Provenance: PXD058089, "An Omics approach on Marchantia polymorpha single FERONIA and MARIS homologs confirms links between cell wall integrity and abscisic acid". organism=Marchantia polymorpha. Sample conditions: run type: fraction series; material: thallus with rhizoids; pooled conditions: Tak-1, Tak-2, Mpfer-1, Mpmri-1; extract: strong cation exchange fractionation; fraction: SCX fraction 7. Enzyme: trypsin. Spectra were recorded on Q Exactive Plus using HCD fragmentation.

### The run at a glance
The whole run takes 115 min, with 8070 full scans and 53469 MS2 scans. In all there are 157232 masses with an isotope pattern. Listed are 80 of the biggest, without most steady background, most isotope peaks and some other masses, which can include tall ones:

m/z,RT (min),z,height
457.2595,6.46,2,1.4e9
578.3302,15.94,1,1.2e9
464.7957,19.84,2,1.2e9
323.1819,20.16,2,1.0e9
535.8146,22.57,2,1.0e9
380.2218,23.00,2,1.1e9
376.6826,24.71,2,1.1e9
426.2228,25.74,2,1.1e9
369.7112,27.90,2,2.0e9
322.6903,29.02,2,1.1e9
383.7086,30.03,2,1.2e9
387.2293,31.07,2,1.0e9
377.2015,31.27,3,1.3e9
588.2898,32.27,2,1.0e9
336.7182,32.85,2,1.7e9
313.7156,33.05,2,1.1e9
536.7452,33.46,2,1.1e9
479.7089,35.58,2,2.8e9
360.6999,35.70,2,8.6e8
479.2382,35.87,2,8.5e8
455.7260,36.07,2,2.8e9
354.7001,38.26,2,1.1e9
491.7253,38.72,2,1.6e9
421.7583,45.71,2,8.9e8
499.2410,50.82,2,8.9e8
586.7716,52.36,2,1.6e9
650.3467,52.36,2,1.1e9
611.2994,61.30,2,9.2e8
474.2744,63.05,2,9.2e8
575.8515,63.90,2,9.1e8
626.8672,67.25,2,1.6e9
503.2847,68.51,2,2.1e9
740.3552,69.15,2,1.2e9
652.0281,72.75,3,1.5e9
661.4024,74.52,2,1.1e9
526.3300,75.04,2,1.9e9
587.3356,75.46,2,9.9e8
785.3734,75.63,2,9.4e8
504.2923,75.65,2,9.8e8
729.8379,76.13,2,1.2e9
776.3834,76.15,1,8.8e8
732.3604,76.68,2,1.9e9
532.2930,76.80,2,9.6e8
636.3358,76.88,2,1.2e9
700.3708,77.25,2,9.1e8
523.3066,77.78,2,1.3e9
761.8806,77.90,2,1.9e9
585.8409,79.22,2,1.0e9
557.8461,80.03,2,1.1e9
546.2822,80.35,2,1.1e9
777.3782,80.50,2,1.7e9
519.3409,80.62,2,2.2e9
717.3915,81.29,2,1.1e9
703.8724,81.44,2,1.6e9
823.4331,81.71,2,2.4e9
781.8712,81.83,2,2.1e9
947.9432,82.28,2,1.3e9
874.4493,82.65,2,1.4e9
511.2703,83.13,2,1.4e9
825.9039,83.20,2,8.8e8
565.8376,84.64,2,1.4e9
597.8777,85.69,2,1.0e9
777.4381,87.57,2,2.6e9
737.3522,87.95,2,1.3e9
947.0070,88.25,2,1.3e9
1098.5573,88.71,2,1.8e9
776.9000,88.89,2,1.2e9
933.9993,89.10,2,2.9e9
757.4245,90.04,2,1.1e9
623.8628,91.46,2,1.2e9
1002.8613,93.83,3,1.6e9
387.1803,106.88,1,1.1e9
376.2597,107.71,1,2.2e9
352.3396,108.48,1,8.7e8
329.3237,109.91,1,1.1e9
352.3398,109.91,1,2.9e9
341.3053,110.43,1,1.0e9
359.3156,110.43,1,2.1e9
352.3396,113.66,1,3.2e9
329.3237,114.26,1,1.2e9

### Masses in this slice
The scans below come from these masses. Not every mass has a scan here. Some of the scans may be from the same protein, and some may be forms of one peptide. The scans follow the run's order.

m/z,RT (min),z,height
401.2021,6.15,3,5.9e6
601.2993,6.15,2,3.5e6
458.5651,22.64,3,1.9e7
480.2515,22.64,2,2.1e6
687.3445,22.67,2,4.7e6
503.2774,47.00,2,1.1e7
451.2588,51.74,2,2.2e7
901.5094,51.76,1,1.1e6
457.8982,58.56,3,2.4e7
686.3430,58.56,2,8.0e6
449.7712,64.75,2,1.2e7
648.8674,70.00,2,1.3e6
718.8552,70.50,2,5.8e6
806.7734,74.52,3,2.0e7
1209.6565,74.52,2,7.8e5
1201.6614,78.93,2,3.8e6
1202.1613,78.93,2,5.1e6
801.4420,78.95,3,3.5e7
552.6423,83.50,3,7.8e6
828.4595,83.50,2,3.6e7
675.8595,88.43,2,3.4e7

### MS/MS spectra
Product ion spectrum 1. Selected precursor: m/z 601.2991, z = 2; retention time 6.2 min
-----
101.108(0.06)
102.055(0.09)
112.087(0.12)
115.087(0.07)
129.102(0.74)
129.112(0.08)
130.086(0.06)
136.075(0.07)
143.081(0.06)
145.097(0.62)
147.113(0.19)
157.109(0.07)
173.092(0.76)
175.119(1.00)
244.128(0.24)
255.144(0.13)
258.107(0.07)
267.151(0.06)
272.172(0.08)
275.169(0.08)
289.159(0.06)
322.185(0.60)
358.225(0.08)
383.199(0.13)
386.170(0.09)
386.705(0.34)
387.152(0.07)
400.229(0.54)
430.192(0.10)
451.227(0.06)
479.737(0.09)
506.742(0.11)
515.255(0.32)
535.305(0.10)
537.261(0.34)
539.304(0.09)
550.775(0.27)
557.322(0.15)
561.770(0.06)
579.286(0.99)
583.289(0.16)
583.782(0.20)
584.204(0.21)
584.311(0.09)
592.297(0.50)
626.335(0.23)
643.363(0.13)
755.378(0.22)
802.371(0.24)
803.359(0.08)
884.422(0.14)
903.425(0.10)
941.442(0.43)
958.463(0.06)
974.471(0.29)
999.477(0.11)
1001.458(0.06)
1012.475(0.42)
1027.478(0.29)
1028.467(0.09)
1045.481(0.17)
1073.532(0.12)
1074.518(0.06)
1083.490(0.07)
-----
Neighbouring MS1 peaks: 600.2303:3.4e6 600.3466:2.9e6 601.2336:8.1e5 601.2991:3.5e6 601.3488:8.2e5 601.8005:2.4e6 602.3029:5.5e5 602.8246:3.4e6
Fragment matches: y1 (175.119) | y3 (400.229) | y5 (643.363) | y5(2+) (322.185) | y6(2+) (386.705) | y7(2+) (451.227) | y8 (958.463) | y8(2+) (479.737) | y9(2+) (515.255) | y10(2+) (550.775) | b2 (173.092) | b3 (244.128) | b5 (430.192) | b8 (802.371) | b10 (1027.478) | y1-H2O (157.109) | y3-NH3 (383.199) | y4-NH3 (539.304) | y5-NH3 (626.335) | y6-NH3 (755.378) | y7-NH3 (884.422) | y8-NH3 (941.442) | y9-NH3 (1012.475) | y9-NH3(2+) (506.742) | a2 (145.097) | a10 (999.477) | precursor-H2O(2+) (592.297) | int. AA-CO (115.087) | int. AA (143.081) | int. AGE (258.107) | int. AGEE (387.152) | Imm-E (102.055) | Imm-R-NH3 (112.087) | Imm-R (129.112)
Potential peptides:
1. TAAGEESRPQR | 99%

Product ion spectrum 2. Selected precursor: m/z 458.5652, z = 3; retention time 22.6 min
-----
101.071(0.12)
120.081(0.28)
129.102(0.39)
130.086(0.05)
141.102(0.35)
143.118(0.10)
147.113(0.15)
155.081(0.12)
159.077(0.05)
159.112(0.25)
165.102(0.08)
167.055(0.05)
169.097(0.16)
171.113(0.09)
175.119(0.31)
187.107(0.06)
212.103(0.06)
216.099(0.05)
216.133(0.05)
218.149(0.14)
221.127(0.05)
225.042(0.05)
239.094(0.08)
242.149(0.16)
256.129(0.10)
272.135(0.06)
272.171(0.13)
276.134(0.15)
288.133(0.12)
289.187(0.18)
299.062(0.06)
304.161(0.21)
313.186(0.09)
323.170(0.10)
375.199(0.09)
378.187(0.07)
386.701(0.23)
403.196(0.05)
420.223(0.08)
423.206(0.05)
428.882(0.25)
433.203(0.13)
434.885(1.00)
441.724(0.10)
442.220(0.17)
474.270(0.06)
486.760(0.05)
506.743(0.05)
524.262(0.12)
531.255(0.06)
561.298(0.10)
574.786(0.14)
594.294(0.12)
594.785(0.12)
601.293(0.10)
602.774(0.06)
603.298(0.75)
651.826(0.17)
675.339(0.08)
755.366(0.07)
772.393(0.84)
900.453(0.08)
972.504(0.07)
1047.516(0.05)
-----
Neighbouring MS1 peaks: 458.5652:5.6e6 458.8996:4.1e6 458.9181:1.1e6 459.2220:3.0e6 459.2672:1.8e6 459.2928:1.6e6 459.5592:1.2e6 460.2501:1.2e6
Fragment matches: y1 (175.119) | y2 (304.161) | y3 (433.203) | y4 (561.298) | y5 (675.339) | y6 (772.393) | y6(2+) (386.701) | y7 (900.453) | y8 (1047.516) | y8(2+) (524.262) | y9(2+) (574.786) | y10(2+) (603.298) | y11(2+) (651.826) | y11(3+) (434.885) | b2 (169.097) | y6-NH3 (755.366) | y6-NH3(2+) (378.187) | y7-H2O(2+) (441.724) | y7-NH3(2+) (442.220) | y10-H2O(2+) (594.294) | y10-NH3(2+) (594.785) | a2 (141.102) | int. PG (155.081) | int. GT (159.077) | int. PN (212.103) | int. PGT (256.129) | int. FQ (276.134) | int. PGTF (403.196) | int. PGTFQ (531.255) | Imm-Q (101.071) | Imm-F (120.081)
Potential peptides:
1. APGTFQPNKEER | 99%

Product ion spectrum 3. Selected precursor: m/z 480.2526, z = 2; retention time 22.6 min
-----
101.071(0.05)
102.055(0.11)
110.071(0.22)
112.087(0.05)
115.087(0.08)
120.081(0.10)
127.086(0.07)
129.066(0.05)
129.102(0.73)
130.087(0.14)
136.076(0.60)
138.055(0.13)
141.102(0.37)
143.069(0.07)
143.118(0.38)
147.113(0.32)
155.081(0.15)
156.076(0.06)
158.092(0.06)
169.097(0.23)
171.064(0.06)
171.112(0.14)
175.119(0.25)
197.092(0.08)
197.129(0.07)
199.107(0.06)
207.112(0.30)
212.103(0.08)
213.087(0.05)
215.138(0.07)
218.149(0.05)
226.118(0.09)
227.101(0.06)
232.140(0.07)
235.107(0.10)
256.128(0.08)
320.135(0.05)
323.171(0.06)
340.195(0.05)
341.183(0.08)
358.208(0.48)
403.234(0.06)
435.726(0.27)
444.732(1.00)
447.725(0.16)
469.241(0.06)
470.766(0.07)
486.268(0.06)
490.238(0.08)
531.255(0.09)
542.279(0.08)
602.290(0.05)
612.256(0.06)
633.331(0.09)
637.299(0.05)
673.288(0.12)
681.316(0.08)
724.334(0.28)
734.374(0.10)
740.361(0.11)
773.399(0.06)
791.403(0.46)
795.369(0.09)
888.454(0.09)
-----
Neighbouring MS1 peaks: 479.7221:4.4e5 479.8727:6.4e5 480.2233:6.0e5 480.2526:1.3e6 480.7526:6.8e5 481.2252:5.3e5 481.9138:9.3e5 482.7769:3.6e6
Against scan 2, this peptide measures about 414.18 Da lighter. Shared peaks include that scan's b2. Moved by the same mass, divided by the ion's charge: that scan's y4 to 147.113 (y1 here), y6 to 358.208 (y3 here), y7 to 486.268 (y4 here), y8 to 633.331 (y5 here), y11(2+) to 444.732 (y8(2+) here).
Fragment matches: y1 (147.113) | y3 (358.208) | y4 (486.268) | y5 (633.331) | y7 (791.403) | y8 (888.454) | y8(2+) (444.732) | b2 (169.097) | b3 (226.118) | b6 (602.290) | y1-H2O (129.102) | y1-NH3 (130.087) | y3-H2O (340.195) | y3-NH3 (341.183) | y4-NH3 (469.241) | y7-H2O (773.399) | y8-H2O(2+) (435.726) | a2 (141.102) | int. PG-CO (127.086) | int. PG (155.081) | int. PN (212.103) | int. PGT (256.128) | int. PGTFQ (531.255) | Imm-Q (101.071) | Imm-F (120.081)
Potential peptides:
1. APGTFQPNK | 99%

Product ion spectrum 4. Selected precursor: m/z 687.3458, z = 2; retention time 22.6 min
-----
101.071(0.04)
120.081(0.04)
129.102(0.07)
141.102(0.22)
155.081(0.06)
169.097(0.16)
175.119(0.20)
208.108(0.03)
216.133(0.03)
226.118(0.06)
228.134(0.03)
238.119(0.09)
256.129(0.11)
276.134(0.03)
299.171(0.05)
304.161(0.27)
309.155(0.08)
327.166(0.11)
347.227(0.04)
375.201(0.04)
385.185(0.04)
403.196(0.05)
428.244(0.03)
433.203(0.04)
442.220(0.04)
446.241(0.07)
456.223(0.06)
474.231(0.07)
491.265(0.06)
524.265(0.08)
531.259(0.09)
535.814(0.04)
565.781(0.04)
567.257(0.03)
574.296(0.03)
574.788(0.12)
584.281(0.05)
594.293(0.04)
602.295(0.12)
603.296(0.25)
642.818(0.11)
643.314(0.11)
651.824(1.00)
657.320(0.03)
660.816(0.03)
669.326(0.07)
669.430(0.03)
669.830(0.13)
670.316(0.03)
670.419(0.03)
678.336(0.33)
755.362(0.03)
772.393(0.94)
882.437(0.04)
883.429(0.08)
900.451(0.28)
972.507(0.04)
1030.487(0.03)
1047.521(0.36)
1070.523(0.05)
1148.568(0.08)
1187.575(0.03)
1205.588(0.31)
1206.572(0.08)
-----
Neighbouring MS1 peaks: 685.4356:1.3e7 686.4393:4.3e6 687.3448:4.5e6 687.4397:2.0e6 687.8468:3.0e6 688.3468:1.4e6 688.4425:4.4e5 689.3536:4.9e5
Same neutral mass as scan 2, at another charge and at about the same time. The peaks in common include that scan's y3, y6, y7, y8, y8(2+), y9(2+), y10(2+) and y11(2+).
Fragment matches: y1 (175.119) | y2 (304.161) | y3 (433.203) | y6 (772.393) | y7 (900.451) | y8 (1047.521) | y8(2+) (524.265) | y9 (1148.568) | y9(2+) (574.788) | y10 (1205.588) | y10(2+) (603.296) | y11(2+) (651.824) | b2 (169.097) | b3 (226.118) | b4 (327.166) | b5 (474.231) | b6 (602.295) | b10 (1070.523) | y6-NH3 (755.362) | y7-H2O (882.437) | y7-NH3 (883.429) | y7-NH3(2+) (442.220) | y8-NH3 (1030.487) | y9-H2O(2+) (565.781) | y10-H2O (1187.575) | y10-H2O(2+) (594.293) | y11-H2O(2+) (642.818) | y11-NH3(2+) (643.314) | b3-H2O (208.108) | b4-H2O (309.155) | b5-H2O (456.223) | b6-H2O (584.281) | a2 (141.102) | a4 (299.171) | a5 (446.241) | a6 (574.296) | precursor-H2O(2+) (678.336) | int. PG (155.081) | int. PGT-H2O (238.119) | int. PGT (256.129) | int. FQ (276.134) | int. PGTF (403.196) | int. PGTFQ (531.259) | Imm-Q (101.071) | Imm-F (120.081)
Potential peptides:
1. APGTFQPNKEER | 99%

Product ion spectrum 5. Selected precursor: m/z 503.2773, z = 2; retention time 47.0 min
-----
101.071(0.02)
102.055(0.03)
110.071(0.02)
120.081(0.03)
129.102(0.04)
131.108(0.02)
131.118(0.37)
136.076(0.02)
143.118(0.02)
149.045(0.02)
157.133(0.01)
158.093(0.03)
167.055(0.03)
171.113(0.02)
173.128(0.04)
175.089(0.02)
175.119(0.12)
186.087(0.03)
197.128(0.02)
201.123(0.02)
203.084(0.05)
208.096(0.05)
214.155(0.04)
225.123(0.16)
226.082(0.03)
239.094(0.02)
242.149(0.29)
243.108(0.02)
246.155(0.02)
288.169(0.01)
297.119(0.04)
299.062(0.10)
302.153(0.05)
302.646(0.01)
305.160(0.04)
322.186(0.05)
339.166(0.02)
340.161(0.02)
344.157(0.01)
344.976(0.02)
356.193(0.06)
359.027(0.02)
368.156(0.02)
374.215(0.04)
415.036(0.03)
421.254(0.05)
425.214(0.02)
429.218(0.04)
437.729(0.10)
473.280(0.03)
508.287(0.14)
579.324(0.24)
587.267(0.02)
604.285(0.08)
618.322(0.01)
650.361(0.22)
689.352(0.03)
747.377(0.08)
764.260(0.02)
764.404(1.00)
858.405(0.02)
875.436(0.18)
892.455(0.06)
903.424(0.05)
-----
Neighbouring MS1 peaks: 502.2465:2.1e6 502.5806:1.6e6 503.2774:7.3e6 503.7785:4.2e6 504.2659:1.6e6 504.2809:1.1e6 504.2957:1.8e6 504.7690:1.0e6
Fragment matches: y1 (175.119) | y2 (322.186) | y3 (421.254) | y4 (508.287) | y5 (579.324) | y6 (650.361) | y7 (764.404) | y8 (892.455) | b2 (242.149) | b3 (356.193) | y1-NH3 (158.093) | y2-NH3 (305.160) | y7-NH3 (747.377) | y8-NH3 (875.436) | y8-H2O(2+) (437.729) | b2-NH3 (225.123) | b3-NH3 (339.166) | a2 (214.155) | int. NA (186.087) | int. QN (243.108) | int. NAAS (344.157) | Imm-Q (101.071) | Imm-F (120.081)
Potential peptides:
1. LQNAASVFR | 99%

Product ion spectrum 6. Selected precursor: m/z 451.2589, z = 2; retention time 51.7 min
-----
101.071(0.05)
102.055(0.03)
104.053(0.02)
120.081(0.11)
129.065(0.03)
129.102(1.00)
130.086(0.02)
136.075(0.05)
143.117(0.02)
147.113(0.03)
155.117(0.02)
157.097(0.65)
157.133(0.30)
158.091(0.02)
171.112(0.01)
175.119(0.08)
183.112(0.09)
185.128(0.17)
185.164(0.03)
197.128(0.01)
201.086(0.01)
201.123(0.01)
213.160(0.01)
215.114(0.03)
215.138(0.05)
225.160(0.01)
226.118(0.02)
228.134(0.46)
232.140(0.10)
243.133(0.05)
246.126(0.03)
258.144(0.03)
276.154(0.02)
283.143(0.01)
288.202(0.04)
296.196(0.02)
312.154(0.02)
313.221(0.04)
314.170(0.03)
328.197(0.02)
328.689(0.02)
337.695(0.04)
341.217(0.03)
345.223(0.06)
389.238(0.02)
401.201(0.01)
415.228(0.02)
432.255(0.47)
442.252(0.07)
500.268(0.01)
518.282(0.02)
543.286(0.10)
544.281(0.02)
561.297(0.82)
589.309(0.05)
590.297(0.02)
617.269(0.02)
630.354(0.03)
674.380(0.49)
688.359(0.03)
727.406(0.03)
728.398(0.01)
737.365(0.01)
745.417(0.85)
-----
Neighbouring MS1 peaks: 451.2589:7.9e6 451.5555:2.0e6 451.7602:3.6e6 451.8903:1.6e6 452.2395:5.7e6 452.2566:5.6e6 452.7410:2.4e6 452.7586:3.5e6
Fragment matches: y1 (175.119) | y2 (232.140) | y3 (345.223) | y4 (432.255) | y5 (561.297) | y6 (674.380) | y6(2+) (337.695) | y7 (745.417) | b2 (157.097) | b3 (228.134) | b4 (341.217) | y1-NH3 (158.091) | y2-NH3 (215.114) | y3-NH3 (328.197) | y4-NH3 (415.228) | y5-H2O (543.286) | y6-H2O(2+) (328.689) | y7-NH3 (728.398) | a2 (129.102) | a4 (313.221) | precursor-H2O(2+) (442.252) | int. VA-CO (143.117) | int. AL-CO (157.133) | int. VA (171.112) | int. SL-H2O (183.112) | int. AL (185.128) | int. SL (201.123) | int. LE-CO (215.138) | int. LE (243.133) | int. SLG (258.144) | int. ALE (314.170) | int. ALES (401.201) | Imm-E (102.055)
Potential peptides:
1. GVALESLGR | 99%

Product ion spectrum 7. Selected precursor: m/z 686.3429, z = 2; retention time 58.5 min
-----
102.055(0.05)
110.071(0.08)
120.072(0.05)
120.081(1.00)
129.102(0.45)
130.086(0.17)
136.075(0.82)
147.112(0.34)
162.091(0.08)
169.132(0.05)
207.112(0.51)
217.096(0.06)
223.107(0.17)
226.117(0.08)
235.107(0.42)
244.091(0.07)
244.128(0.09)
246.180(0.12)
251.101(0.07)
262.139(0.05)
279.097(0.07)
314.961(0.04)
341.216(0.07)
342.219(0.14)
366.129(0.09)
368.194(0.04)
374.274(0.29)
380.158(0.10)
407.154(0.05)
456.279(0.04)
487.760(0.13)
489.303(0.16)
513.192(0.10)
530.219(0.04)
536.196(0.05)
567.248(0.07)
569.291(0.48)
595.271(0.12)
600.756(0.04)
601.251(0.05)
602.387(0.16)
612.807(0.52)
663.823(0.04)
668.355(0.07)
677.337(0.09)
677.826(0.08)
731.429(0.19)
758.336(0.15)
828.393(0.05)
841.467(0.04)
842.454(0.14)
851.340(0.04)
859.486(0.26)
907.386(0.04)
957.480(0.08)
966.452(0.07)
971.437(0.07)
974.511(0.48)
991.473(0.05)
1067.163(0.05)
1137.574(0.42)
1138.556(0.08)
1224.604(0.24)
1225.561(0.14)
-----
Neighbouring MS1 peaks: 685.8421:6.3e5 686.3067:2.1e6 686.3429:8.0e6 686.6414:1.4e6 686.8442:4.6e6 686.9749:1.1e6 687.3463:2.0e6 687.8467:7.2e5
Fragment matches: y1 (147.112) | y2 (246.180) | y3 (374.274) | y4 (489.303) | y5 (602.387) | y6 (731.429) | y7 (859.486) | y8 (974.511) | y8(2+) (487.760) | y9 (1137.574) | y9(2+) (569.291) | y10 (1224.604) | y10(2+) (612.807) | b2 (235.107) | b4 (513.192) | b10 (1225.561) | y1-H2O (129.102) | y1-NH3 (130.086) | y7-H2O (841.467) | y7-NH3 (842.454) | y8-NH3 (957.480) | b2-H2O (217.096) | b3-H2O (380.158) | a2 (207.112) | precursor-H2O(2+) (677.337) | precursor-NH3(2+) (677.826) | int. SY-CO (223.107) | int. DQ (244.091) | int. SY (251.101) | int. YD (279.097) | int. SYD (366.129) | int. YDQ (407.154) | int. LDKV (456.279) | int. YDQE (536.196) | Imm-E (102.055) | Imm-F (120.081) | Imm-Y (136.075)
Potential peptides:
1. FSYDQELDKVK | 99%
Probable co-eluting peptide: DKEGHPVC(cam)YNVYGFEDK, 3+, precursor 686.31. Ions: b2 (244.128) | y2 (262.139) | b5 (567.248) | y5 (595.271) | y6 (758.336) | y8 (971.437)

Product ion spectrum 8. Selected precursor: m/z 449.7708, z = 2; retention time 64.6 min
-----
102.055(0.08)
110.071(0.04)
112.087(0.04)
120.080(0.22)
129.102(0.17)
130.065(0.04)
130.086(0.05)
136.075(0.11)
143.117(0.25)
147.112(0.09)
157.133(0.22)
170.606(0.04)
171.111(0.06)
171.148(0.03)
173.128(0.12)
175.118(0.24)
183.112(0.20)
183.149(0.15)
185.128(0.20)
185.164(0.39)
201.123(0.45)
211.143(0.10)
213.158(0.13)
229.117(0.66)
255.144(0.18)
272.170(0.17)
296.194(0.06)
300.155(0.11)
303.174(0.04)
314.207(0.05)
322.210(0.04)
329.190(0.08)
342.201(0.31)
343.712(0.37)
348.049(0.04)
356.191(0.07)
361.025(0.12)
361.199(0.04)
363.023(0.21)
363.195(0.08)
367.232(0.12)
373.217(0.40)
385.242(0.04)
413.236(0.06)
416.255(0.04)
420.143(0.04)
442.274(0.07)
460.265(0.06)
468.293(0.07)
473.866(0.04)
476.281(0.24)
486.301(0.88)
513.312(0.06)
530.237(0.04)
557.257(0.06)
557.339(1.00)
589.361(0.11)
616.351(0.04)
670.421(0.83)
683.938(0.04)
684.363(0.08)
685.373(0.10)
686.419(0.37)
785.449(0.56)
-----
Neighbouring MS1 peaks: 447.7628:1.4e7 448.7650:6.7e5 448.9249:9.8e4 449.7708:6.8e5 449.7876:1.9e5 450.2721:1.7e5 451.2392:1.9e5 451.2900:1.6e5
Fragment matches: y1 (175.118) | y2 (272.170) | y3 (373.217) | y4 (486.301) | y5 (557.339) | y6 (670.421) | y7 (785.449) | b2 (229.117) | b3 (342.201) | b4 (413.236) | y2-NH3 (255.144) | y3-NH3 (356.191) | y4-H2O (468.293) | a2 (201.123) | a3 (314.207) | a4 (385.242) | int. LA-CO (157.133) | int. LA (185.128) | int. DLA (300.155) | Imm-R-NH3 (112.087)
Potential peptides:
1. LDLAITPR | 99%

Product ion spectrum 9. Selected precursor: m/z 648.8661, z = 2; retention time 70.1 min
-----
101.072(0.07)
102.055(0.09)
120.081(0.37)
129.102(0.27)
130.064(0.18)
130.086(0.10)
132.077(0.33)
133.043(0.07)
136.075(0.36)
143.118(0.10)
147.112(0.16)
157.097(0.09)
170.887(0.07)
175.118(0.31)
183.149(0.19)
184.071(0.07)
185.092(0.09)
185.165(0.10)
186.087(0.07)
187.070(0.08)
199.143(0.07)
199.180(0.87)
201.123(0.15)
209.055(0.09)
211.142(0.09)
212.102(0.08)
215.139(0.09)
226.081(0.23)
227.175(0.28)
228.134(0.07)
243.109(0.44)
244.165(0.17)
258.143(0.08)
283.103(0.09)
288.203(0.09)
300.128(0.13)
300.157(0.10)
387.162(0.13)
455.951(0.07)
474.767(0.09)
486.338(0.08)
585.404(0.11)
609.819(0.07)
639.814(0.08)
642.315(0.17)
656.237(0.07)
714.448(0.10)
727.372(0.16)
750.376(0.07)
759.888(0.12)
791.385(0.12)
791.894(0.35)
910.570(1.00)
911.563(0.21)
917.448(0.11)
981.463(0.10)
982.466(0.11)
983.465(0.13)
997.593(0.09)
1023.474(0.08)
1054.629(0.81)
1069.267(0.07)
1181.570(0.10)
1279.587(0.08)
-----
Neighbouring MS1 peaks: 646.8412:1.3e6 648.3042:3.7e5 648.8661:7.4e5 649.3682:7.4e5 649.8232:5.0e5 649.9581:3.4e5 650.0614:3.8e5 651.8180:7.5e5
Fragment matches: y1 (175.118) | y2 (288.203) | y4 (486.338) | y5 (585.404) | y6 (714.448) | y8 (910.570) | y9 (997.593) | y10 (1054.629) | b2 (243.109) | b3 (300.128) | b4 (387.162) | b2-NH3 (226.081) | b3-NH3 (283.103) | Imm-Q (101.072) | Imm-E (102.055)
Potential peptides:
1. NQGSPVEVVVLR | 99%

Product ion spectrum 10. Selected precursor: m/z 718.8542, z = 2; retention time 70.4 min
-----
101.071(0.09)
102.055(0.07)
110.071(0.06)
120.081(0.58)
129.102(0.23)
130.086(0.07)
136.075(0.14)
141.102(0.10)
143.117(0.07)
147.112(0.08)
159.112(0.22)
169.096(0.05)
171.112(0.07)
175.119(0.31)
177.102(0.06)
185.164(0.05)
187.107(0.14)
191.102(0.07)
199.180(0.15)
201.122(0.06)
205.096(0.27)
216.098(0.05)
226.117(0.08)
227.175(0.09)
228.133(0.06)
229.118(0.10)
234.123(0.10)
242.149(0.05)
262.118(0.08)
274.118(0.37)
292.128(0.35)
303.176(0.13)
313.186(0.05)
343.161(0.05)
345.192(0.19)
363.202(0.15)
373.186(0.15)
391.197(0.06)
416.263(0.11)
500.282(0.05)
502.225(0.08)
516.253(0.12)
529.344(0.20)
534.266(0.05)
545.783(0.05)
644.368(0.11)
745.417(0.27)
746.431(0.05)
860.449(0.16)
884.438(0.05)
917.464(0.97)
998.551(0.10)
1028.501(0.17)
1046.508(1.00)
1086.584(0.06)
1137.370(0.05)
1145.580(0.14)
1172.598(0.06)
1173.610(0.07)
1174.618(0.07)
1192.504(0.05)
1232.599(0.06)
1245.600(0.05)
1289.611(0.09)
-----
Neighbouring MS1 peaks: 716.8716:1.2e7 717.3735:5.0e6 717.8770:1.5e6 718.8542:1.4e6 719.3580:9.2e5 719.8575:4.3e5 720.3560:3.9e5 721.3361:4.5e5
Fragment matches: y1 (175.119) | y2 (303.176) | y3 (416.263) | y4 (529.344) | y5 (644.368) | y6 (745.417) | y7 (860.449) | y8 (917.464) | y9 (1046.508) | y10 (1145.580) | y11 (1232.599) | b2 (205.096) | b3 (292.128) | b4 (391.197) | y9-H2O (1028.501) | b3-H2O (274.118) | b4-H2O (373.186) | b5-H2O (502.225) | a2 (177.102) | a4 (363.202) | int. SV-CO (159.112) | int. SV-H2O (169.096) | int. SV (187.107) | int. LL-CO (199.180) | int. VE-CO (201.122) | int. LL (227.175) | int. VE (229.118) | int. LQ (242.149) | Imm-Q (101.071) | Imm-E (102.055) | Imm-F (120.081)
Potential peptides:
1. FGSVEGDTDLLQR | 99%

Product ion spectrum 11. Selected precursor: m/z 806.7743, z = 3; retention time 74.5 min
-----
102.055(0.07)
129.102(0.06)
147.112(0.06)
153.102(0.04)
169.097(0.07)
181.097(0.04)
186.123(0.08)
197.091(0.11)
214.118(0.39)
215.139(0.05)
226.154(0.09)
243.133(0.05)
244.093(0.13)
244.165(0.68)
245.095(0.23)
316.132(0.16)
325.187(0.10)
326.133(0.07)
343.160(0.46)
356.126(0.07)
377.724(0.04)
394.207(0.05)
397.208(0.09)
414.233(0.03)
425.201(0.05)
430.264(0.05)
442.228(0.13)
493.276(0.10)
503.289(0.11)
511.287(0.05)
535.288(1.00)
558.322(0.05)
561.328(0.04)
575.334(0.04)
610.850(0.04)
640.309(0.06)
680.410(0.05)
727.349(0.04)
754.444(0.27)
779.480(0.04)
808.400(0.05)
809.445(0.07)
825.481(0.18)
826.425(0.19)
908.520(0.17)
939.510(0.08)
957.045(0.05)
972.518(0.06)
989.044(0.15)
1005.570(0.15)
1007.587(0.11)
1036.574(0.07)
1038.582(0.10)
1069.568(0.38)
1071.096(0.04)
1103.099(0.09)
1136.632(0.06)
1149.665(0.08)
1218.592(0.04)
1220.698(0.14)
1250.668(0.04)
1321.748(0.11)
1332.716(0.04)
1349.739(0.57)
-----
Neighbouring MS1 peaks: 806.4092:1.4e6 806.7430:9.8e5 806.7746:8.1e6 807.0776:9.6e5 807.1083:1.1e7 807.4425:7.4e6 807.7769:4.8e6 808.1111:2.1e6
Fragment matches: y1 (147.112) | y2 (244.165) | y4 (430.264) | y5 (558.322) | y7 (754.444) | y7(2+) (377.724) | y8 (825.481) | y9 (972.518) | y10 (1069.568) | y10(2+) (535.288) | y17(2+) (939.510) | y18(2+) (989.044) | y19(2+) (1038.582) | y20(2+) (1103.099) | b2 (214.118) | b3 (343.160) | b4 (442.228) | b9 (1036.574) | b10 (1149.665) | b10(2+) (575.334) | b11 (1220.698) | b11(2+) (610.850) | b12 (1349.739) | y1-H2O (129.102) | y2-H2O (226.154) | y9-CH4SO (908.520) | y10-CH4SO (1005.570) | y10-CH4SO(2+) (503.289) | y18-CH4SO(2+) (957.045) | y20-CH4SO(2+) (1071.096) | b2-NH3 (197.091) | b3-NH3 (326.133) | b4-NH3 (425.201) | b12-NH3 (1332.716) | a2 (186.123) | a4 (414.233) | a12 (1321.748) | int. AP (169.097) | int. NE (244.093) | int. PM(ox) (245.095) | int. PM(ox)A (316.132) | int. PVQ (325.187) | int. PVQSV (511.287) | int. PM(ox)APVQ (640.309) | Imm-E (102.055)
Potential peptides:
1. VNEVVERPLLAEPM(ox)APVQSVPK | 99%

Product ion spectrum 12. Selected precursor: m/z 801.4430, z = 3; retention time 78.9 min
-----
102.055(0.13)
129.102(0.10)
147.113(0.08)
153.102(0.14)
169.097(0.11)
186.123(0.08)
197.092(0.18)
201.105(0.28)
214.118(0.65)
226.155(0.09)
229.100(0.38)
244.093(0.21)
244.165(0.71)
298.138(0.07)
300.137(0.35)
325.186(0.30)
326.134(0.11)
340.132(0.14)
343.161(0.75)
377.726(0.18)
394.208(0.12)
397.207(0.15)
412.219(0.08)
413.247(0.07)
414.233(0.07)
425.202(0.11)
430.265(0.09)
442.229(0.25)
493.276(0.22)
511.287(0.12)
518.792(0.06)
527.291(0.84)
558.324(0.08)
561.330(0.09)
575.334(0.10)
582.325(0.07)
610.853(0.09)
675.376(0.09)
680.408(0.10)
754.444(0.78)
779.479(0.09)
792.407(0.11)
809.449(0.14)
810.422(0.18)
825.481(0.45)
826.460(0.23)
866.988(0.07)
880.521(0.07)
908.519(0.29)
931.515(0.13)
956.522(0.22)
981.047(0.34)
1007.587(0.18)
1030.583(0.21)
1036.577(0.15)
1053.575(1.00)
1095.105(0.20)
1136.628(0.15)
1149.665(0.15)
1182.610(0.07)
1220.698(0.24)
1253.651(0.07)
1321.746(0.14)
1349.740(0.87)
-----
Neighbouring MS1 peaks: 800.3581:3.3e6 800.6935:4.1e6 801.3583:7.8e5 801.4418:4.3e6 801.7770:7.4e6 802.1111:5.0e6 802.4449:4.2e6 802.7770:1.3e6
Against scan 11, this peptide measures about 15.99 Da lighter. Shared peaks include that scan's b12, y1, y2, y4, y5, y7, y7(2+) and y8. Moved by the same mass, divided by the ion's charge: scan 11's y9 to 956.522, y10 to 1053.575, y10(2+) to 527.291, y17(2+) to 931.515, y18(2+) to 981.047.
Fragment matches: y1 (147.113) | y2 (244.165) | y4 (430.265) | y5 (558.324) | y7 (754.444) | y7(2+) (377.726) | y8 (825.481) | y8(2+) (413.247) | y9 (956.522) | y10 (1053.575) | y10(2+) (527.291) | y11 (1182.610) | y12 (1253.651) | y16(2+) (866.988) | y17(2+) (931.515) | y18(2+) (981.047) | y19(2+) (1030.583) | y20(2+) (1095.105) | b2 (214.118) | b3 (343.161) | b4 (442.229) | b9 (1036.577) | b9(2+) (518.792) | b10 (1149.665) | b10(2+) (575.334) | b11 (1220.698) | b11(2+) (610.853) | b12 (1349.740) | b12(2+) (675.376) | y1-H2O (129.102) | y2-H2O (226.155) | b2-NH3 (197.092) | b3-NH3 (326.134) | b4-NH3 (425.202) | a2 (186.123) | a4 (414.233) | a12 (1321.746) | int. AP (169.097) | int. PM-CO (201.105) | int. PM (229.100) | int. NE (244.093) | int. AEP (298.138) | int. PMA (300.137) | int. PVQ (325.186) | int. PVQS (412.219) | int. PVQSV (511.287) | Imm-E (102.055)
Potential peptides:
1. VNEVVERPLLAEPMAPVQSVPK | 99%

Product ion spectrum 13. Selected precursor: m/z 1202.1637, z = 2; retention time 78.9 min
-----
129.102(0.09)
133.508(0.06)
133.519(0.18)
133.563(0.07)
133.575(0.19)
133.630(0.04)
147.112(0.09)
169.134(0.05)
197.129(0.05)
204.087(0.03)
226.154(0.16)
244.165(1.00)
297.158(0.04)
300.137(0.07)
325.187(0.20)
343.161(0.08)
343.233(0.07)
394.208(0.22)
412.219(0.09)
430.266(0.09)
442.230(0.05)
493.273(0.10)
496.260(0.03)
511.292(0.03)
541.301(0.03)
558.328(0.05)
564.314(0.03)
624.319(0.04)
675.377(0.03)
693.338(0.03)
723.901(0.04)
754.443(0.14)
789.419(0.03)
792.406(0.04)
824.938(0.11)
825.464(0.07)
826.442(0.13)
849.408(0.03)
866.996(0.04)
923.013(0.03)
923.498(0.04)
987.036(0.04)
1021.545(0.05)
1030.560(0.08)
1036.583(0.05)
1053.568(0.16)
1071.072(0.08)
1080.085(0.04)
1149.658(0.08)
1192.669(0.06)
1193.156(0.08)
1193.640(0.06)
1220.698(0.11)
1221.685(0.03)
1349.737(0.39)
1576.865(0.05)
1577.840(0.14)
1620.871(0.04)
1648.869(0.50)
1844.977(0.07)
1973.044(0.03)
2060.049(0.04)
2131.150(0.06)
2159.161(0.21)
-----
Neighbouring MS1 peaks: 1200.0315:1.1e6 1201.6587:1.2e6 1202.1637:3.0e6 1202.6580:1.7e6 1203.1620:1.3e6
Fragment matches: y1 (147.112) | y2 (244.165) | y3 (343.233) | y4 (430.266) | y5 (558.328) | y7 (754.443) | y10 (1053.568) | y15 (1576.865) | y16(2+) (866.996) | b3 (343.161) | b4 (442.230) | b5 (541.301) | b7 (826.442) | b8 (923.498) | b9 (1036.583) | b10 (1149.658) | b11 (1220.698) | b12 (1349.737) | b12(2+) (675.377) | b13(2+) (723.901) | b14 (1577.840) | b14(2+) (789.419) | b15 (1648.869) | b15(2+) (824.938) | b17 (1844.977) | b17(2+) (923.013) | b18 (1973.044) | b18(2+) (987.036) | b19 (2060.049) | b19(2+) (1030.560) | b20 (2159.161) | b20(2+) (1080.085) | y1-H2O (129.102) | y2-H2O (226.154) | b19-H2O(2+) (1021.545) | b20-H2O(2+) (1071.072) | a15 (1620.871) | a20 (2131.150) | precursor-H2O(2+) (1192.669) | precursor-NH3(2+) (1193.156) | int. PV-CO (169.134) | int. PV (197.129) | int. PMA (300.137) | int. PVQ (325.187) | int. PVQS (412.219) | int. PMAPV (496.260) | int. PMAPVQ (624.319)
Potential peptides:
1. VNEVVERPLLAEPMAPVQSVPK picked at isotope +1 | 99%

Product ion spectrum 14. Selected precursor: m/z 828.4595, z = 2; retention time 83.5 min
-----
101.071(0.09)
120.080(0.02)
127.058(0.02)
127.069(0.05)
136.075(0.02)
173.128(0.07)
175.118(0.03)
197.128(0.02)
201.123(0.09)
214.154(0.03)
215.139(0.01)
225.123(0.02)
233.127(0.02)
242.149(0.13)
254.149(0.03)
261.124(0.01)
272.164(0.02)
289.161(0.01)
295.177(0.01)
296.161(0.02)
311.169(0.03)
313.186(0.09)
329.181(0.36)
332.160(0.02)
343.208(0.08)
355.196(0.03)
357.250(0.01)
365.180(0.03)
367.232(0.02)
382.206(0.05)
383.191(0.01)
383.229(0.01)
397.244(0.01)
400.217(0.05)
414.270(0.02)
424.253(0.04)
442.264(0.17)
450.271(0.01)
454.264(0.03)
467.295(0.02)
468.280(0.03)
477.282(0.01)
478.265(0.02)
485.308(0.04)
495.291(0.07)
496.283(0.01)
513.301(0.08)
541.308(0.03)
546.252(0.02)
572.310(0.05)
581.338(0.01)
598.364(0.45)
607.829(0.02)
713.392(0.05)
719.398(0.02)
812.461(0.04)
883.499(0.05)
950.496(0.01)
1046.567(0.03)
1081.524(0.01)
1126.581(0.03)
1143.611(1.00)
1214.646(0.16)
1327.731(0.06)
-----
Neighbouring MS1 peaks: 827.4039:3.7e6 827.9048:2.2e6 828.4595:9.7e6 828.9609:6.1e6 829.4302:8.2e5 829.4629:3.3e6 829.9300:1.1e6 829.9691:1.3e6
Fragment matches: y1 (175.118) | y2 (289.161) | y5 (598.364) | y6 (713.392) | y7 (812.461) | y8 (883.499) | y9 (1046.567) | y10 (1143.611) | y10(2+) (572.310) | y11 (1214.646) | y11(2+) (607.829) | y12 (1327.731) | b2 (201.123) | b3 (329.181) | b4 (442.264) | b5 (513.301) | y5-NH3 (581.338) | y10-NH3 (1126.581) | y13-H2O(2+) (719.398) | b3-H2O (311.169) | b4-H2O (424.253) | b5-H2O (495.291) | a2 (173.128) | a4 (414.270) | a5 (485.308) | int. PV (197.128) | int. IQ-CO (214.154) | int. PY-CO (233.127) | int. IQ (242.149) | int. PY (261.124) | int. QLA (313.186) | int. APY (332.160) | int. AVDP (383.191) | int. PYAVD (546.252) | Imm-Q (101.071) | Imm-Y (136.075)
Potential peptides:
1. SIQLAPYAVDPVLNR | 99%

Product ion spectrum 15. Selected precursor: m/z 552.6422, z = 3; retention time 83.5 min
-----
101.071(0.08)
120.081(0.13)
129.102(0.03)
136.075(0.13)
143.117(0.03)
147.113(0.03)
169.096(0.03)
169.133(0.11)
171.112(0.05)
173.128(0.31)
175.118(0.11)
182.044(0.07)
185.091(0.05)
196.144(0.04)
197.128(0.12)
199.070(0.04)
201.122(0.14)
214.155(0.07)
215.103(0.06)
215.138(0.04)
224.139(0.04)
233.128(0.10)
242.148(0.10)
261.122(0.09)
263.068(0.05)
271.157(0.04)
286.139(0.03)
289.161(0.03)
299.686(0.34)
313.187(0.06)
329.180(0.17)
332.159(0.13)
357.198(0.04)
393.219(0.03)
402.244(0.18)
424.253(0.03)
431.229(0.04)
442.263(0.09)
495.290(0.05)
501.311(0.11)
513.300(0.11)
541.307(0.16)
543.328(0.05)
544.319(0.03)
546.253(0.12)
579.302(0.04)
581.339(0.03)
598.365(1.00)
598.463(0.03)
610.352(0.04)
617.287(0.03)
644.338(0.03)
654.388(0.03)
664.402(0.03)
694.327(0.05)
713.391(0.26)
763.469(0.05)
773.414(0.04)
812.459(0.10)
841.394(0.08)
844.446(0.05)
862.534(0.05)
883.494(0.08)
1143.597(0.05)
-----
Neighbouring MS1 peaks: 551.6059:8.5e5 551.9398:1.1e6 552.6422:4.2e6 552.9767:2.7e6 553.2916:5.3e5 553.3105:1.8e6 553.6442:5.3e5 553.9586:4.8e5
Same neutral mass as scan 14, at another charge and at about the same time. Shared peaks include scan 14's b4, b5, y1, y2, y5, y6, y7 and y8.
Fragment matches: y1 (175.118) | y2 (289.161) | y3 (402.244) | y4 (501.311) | y5 (598.365) | y5(2+) (299.686) | y6 (713.391) | y6(2+) (357.198) | y7 (812.459) | y8 (883.494) | b2 (201.122) | b3 (329.180) | b4 (442.263) | b5 (513.300) | b6 (610.352) | b7 (773.414) | b8 (844.446) | y5-NH3 (581.339) | b4-H2O (424.253) | b5-H2O (495.290) | a2 (173.128) | int. AV-CO (143.117) | int. AP (169.096) | int. PV-CO (169.133) | int. AV (171.112) | int. PV (197.128) | int. IQ-CO (214.155) | int. VD (215.103) | int. PY-CO (233.128) | int. IQ (242.148) | int. PY (261.122) | int. AVD (286.139) | int. QLA (313.187) | int. APY (332.159) | int. PYAV (431.229) | int. PYAVD (546.253) | Imm-Q (101.071) | Imm-Y (136.075)
Potential peptides:
1. SIQLAPYAVDPVLNR | 99%

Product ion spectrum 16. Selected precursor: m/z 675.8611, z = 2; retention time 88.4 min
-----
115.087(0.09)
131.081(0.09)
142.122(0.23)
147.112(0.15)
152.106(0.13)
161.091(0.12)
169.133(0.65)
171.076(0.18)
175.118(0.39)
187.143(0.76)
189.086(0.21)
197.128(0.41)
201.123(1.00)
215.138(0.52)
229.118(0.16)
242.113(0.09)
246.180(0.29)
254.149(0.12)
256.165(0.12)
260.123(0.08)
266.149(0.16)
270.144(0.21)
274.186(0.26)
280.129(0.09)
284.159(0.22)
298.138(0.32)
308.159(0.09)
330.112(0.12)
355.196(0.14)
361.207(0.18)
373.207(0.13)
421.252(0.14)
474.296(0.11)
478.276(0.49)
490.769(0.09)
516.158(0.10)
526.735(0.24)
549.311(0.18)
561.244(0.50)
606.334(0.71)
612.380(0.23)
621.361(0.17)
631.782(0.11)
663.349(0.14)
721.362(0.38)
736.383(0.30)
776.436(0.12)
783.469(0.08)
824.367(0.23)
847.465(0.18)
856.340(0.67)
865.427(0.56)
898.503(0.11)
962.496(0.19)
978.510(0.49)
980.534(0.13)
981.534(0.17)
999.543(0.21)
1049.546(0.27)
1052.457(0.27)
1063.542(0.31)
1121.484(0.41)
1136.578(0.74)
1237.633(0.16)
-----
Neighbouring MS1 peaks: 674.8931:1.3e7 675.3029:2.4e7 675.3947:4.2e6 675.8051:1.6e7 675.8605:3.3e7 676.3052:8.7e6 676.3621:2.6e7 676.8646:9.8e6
Fragment matches: y1 (147.112) | y2 (246.180) | y3 (361.207) | y5 (621.361) | y6 (736.383) | y7 (865.427) | y8 (978.510) | y9 (1049.546) | y10 (1136.578) | y11 (1237.633) | b2 (215.138) | b4 (373.207) | b2-H2O (197.128) | b3-H2O (284.159) | b4-H2O (355.196) | a2 (187.143) | int. TSA-H2O (242.113) | int. TSA (260.123)
Potential peptides:
1. LTSALEDFLDVK | 99%
Probable co-eluting peptide: STVTDALEM(ox)LVR, 2+, precursor 675.85. Ions: y1 (175.118) | b2 (189.086) | y2 (274.186) | y5 (663.349) | y7 (847.465) | y8 (962.496) | y9 (1063.542)

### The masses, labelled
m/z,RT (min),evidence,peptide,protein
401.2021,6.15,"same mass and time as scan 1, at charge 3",TAAGEESRPQR,Nas2 N-terminal domain-containing protein (A0A176WMG6)
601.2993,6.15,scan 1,TAAGEESRPQR,Nas2 N-terminal domain-containing protein (A0A176WMG6)
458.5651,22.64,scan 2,APGTFQPNKEER,Dirigent protein (A0A176VCQ5)
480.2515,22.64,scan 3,APGTFQPNK,Dirigent protein (A0A176VCQ5)
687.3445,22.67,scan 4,APGTFQPNKEER,Dirigent protein (A0A176VCQ5)
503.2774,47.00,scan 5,LQNAASVFR,Cytochrome c-type biogenesis protein H TPR domain-containing protein (A0A176WNM6)
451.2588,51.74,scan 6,GVALESLGR,Cytochrome c-type biogenesis protein H TPR domain-containing protein (A0A176WNM6)
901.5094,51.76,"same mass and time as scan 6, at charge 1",GVALESLGR,Cytochrome c-type biogenesis protein H TPR domain-containing protein (A0A176WNM6)
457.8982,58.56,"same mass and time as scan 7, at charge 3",FSYDQELDKVK,Calcyclin-binding protein (A0A176WMU5)
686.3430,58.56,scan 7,FSYDQELDKVK,Calcyclin-binding protein (A0A176WMU5)
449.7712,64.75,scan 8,LDLAITPR,Nas2 N-terminal domain-containing protein (A0A176WMG6)
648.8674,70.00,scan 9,NQGSPVEVVVLR,Nas2 N-terminal domain-containing protein (A0A176WMG6)
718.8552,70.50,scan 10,FGSVEGDTDLLQR,Nas2 N-terminal domain-containing protein (A0A176WMG6)
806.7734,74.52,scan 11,VNEVVERPLLAEPM(ox)APVQSVPK,Calcyclin-binding protein (A0A176WMU5)
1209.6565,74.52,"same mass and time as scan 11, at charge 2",VNEVVERPLLAEPM(ox)APVQSVPK,Calcyclin-binding protein (A0A176WMU5)
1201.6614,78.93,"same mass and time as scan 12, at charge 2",VNEVVERPLLAEPMAPVQSVPK,Calcyclin-binding protein (A0A176WMU5)
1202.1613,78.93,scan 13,VNEVVERPLLAEPMAPVQSVPK picked at isotope +1,Calcyclin-binding protein (A0A176WMU5)
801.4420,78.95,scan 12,VNEVVERPLLAEPMAPVQSVPK,Calcyclin-binding protein (A0A176WMU5)
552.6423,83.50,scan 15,SIQLAPYAVDPVLNR,Cytochrome c-type biogenesis protein H TPR domain-containing protein (A0A176WNM6)
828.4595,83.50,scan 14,SIQLAPYAVDPVLNR,Cytochrome c-type biogenesis protein H TPR domain-containing protein (A0A176WNM6)
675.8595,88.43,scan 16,LTSALEDFLDVK,Cytochrome c-type biogenesis protein H TPR domain-containing protein (A0A176WNM6)

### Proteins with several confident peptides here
- Scans 1, 8, 9 and 10: 4 peptides of Nas2 N-terminal domain-containing protein (AXG93_4280s1130, A0A176WMG6). These scans cover residues 103-113, 175-187, 195-206 and 211-218 of its 244 residues.
- Scans 2, 3 and 4: 2 peptides of Dirigent protein (AXG93_406s1090, A0A176VCQ5). These scans cover residues 175-186 of its 259 residues.
- Scans 5, 6, 14, 15 and 16: 4 peptides of Cytochrome c-type biogenesis protein H TPR domain-containing protein (AXG93_2528s1230, A0A176WNM6). These scans cover residues 215-223, 284-307 and 441-452 of its 457 residues.
- Scans 7, 11, 12 and 13: 2 peptides of Calcyclin-binding protein (AXG93_1593s1530, A0A176WMU5). These scans cover residues 136-157 and 172-182 of its 318 residues.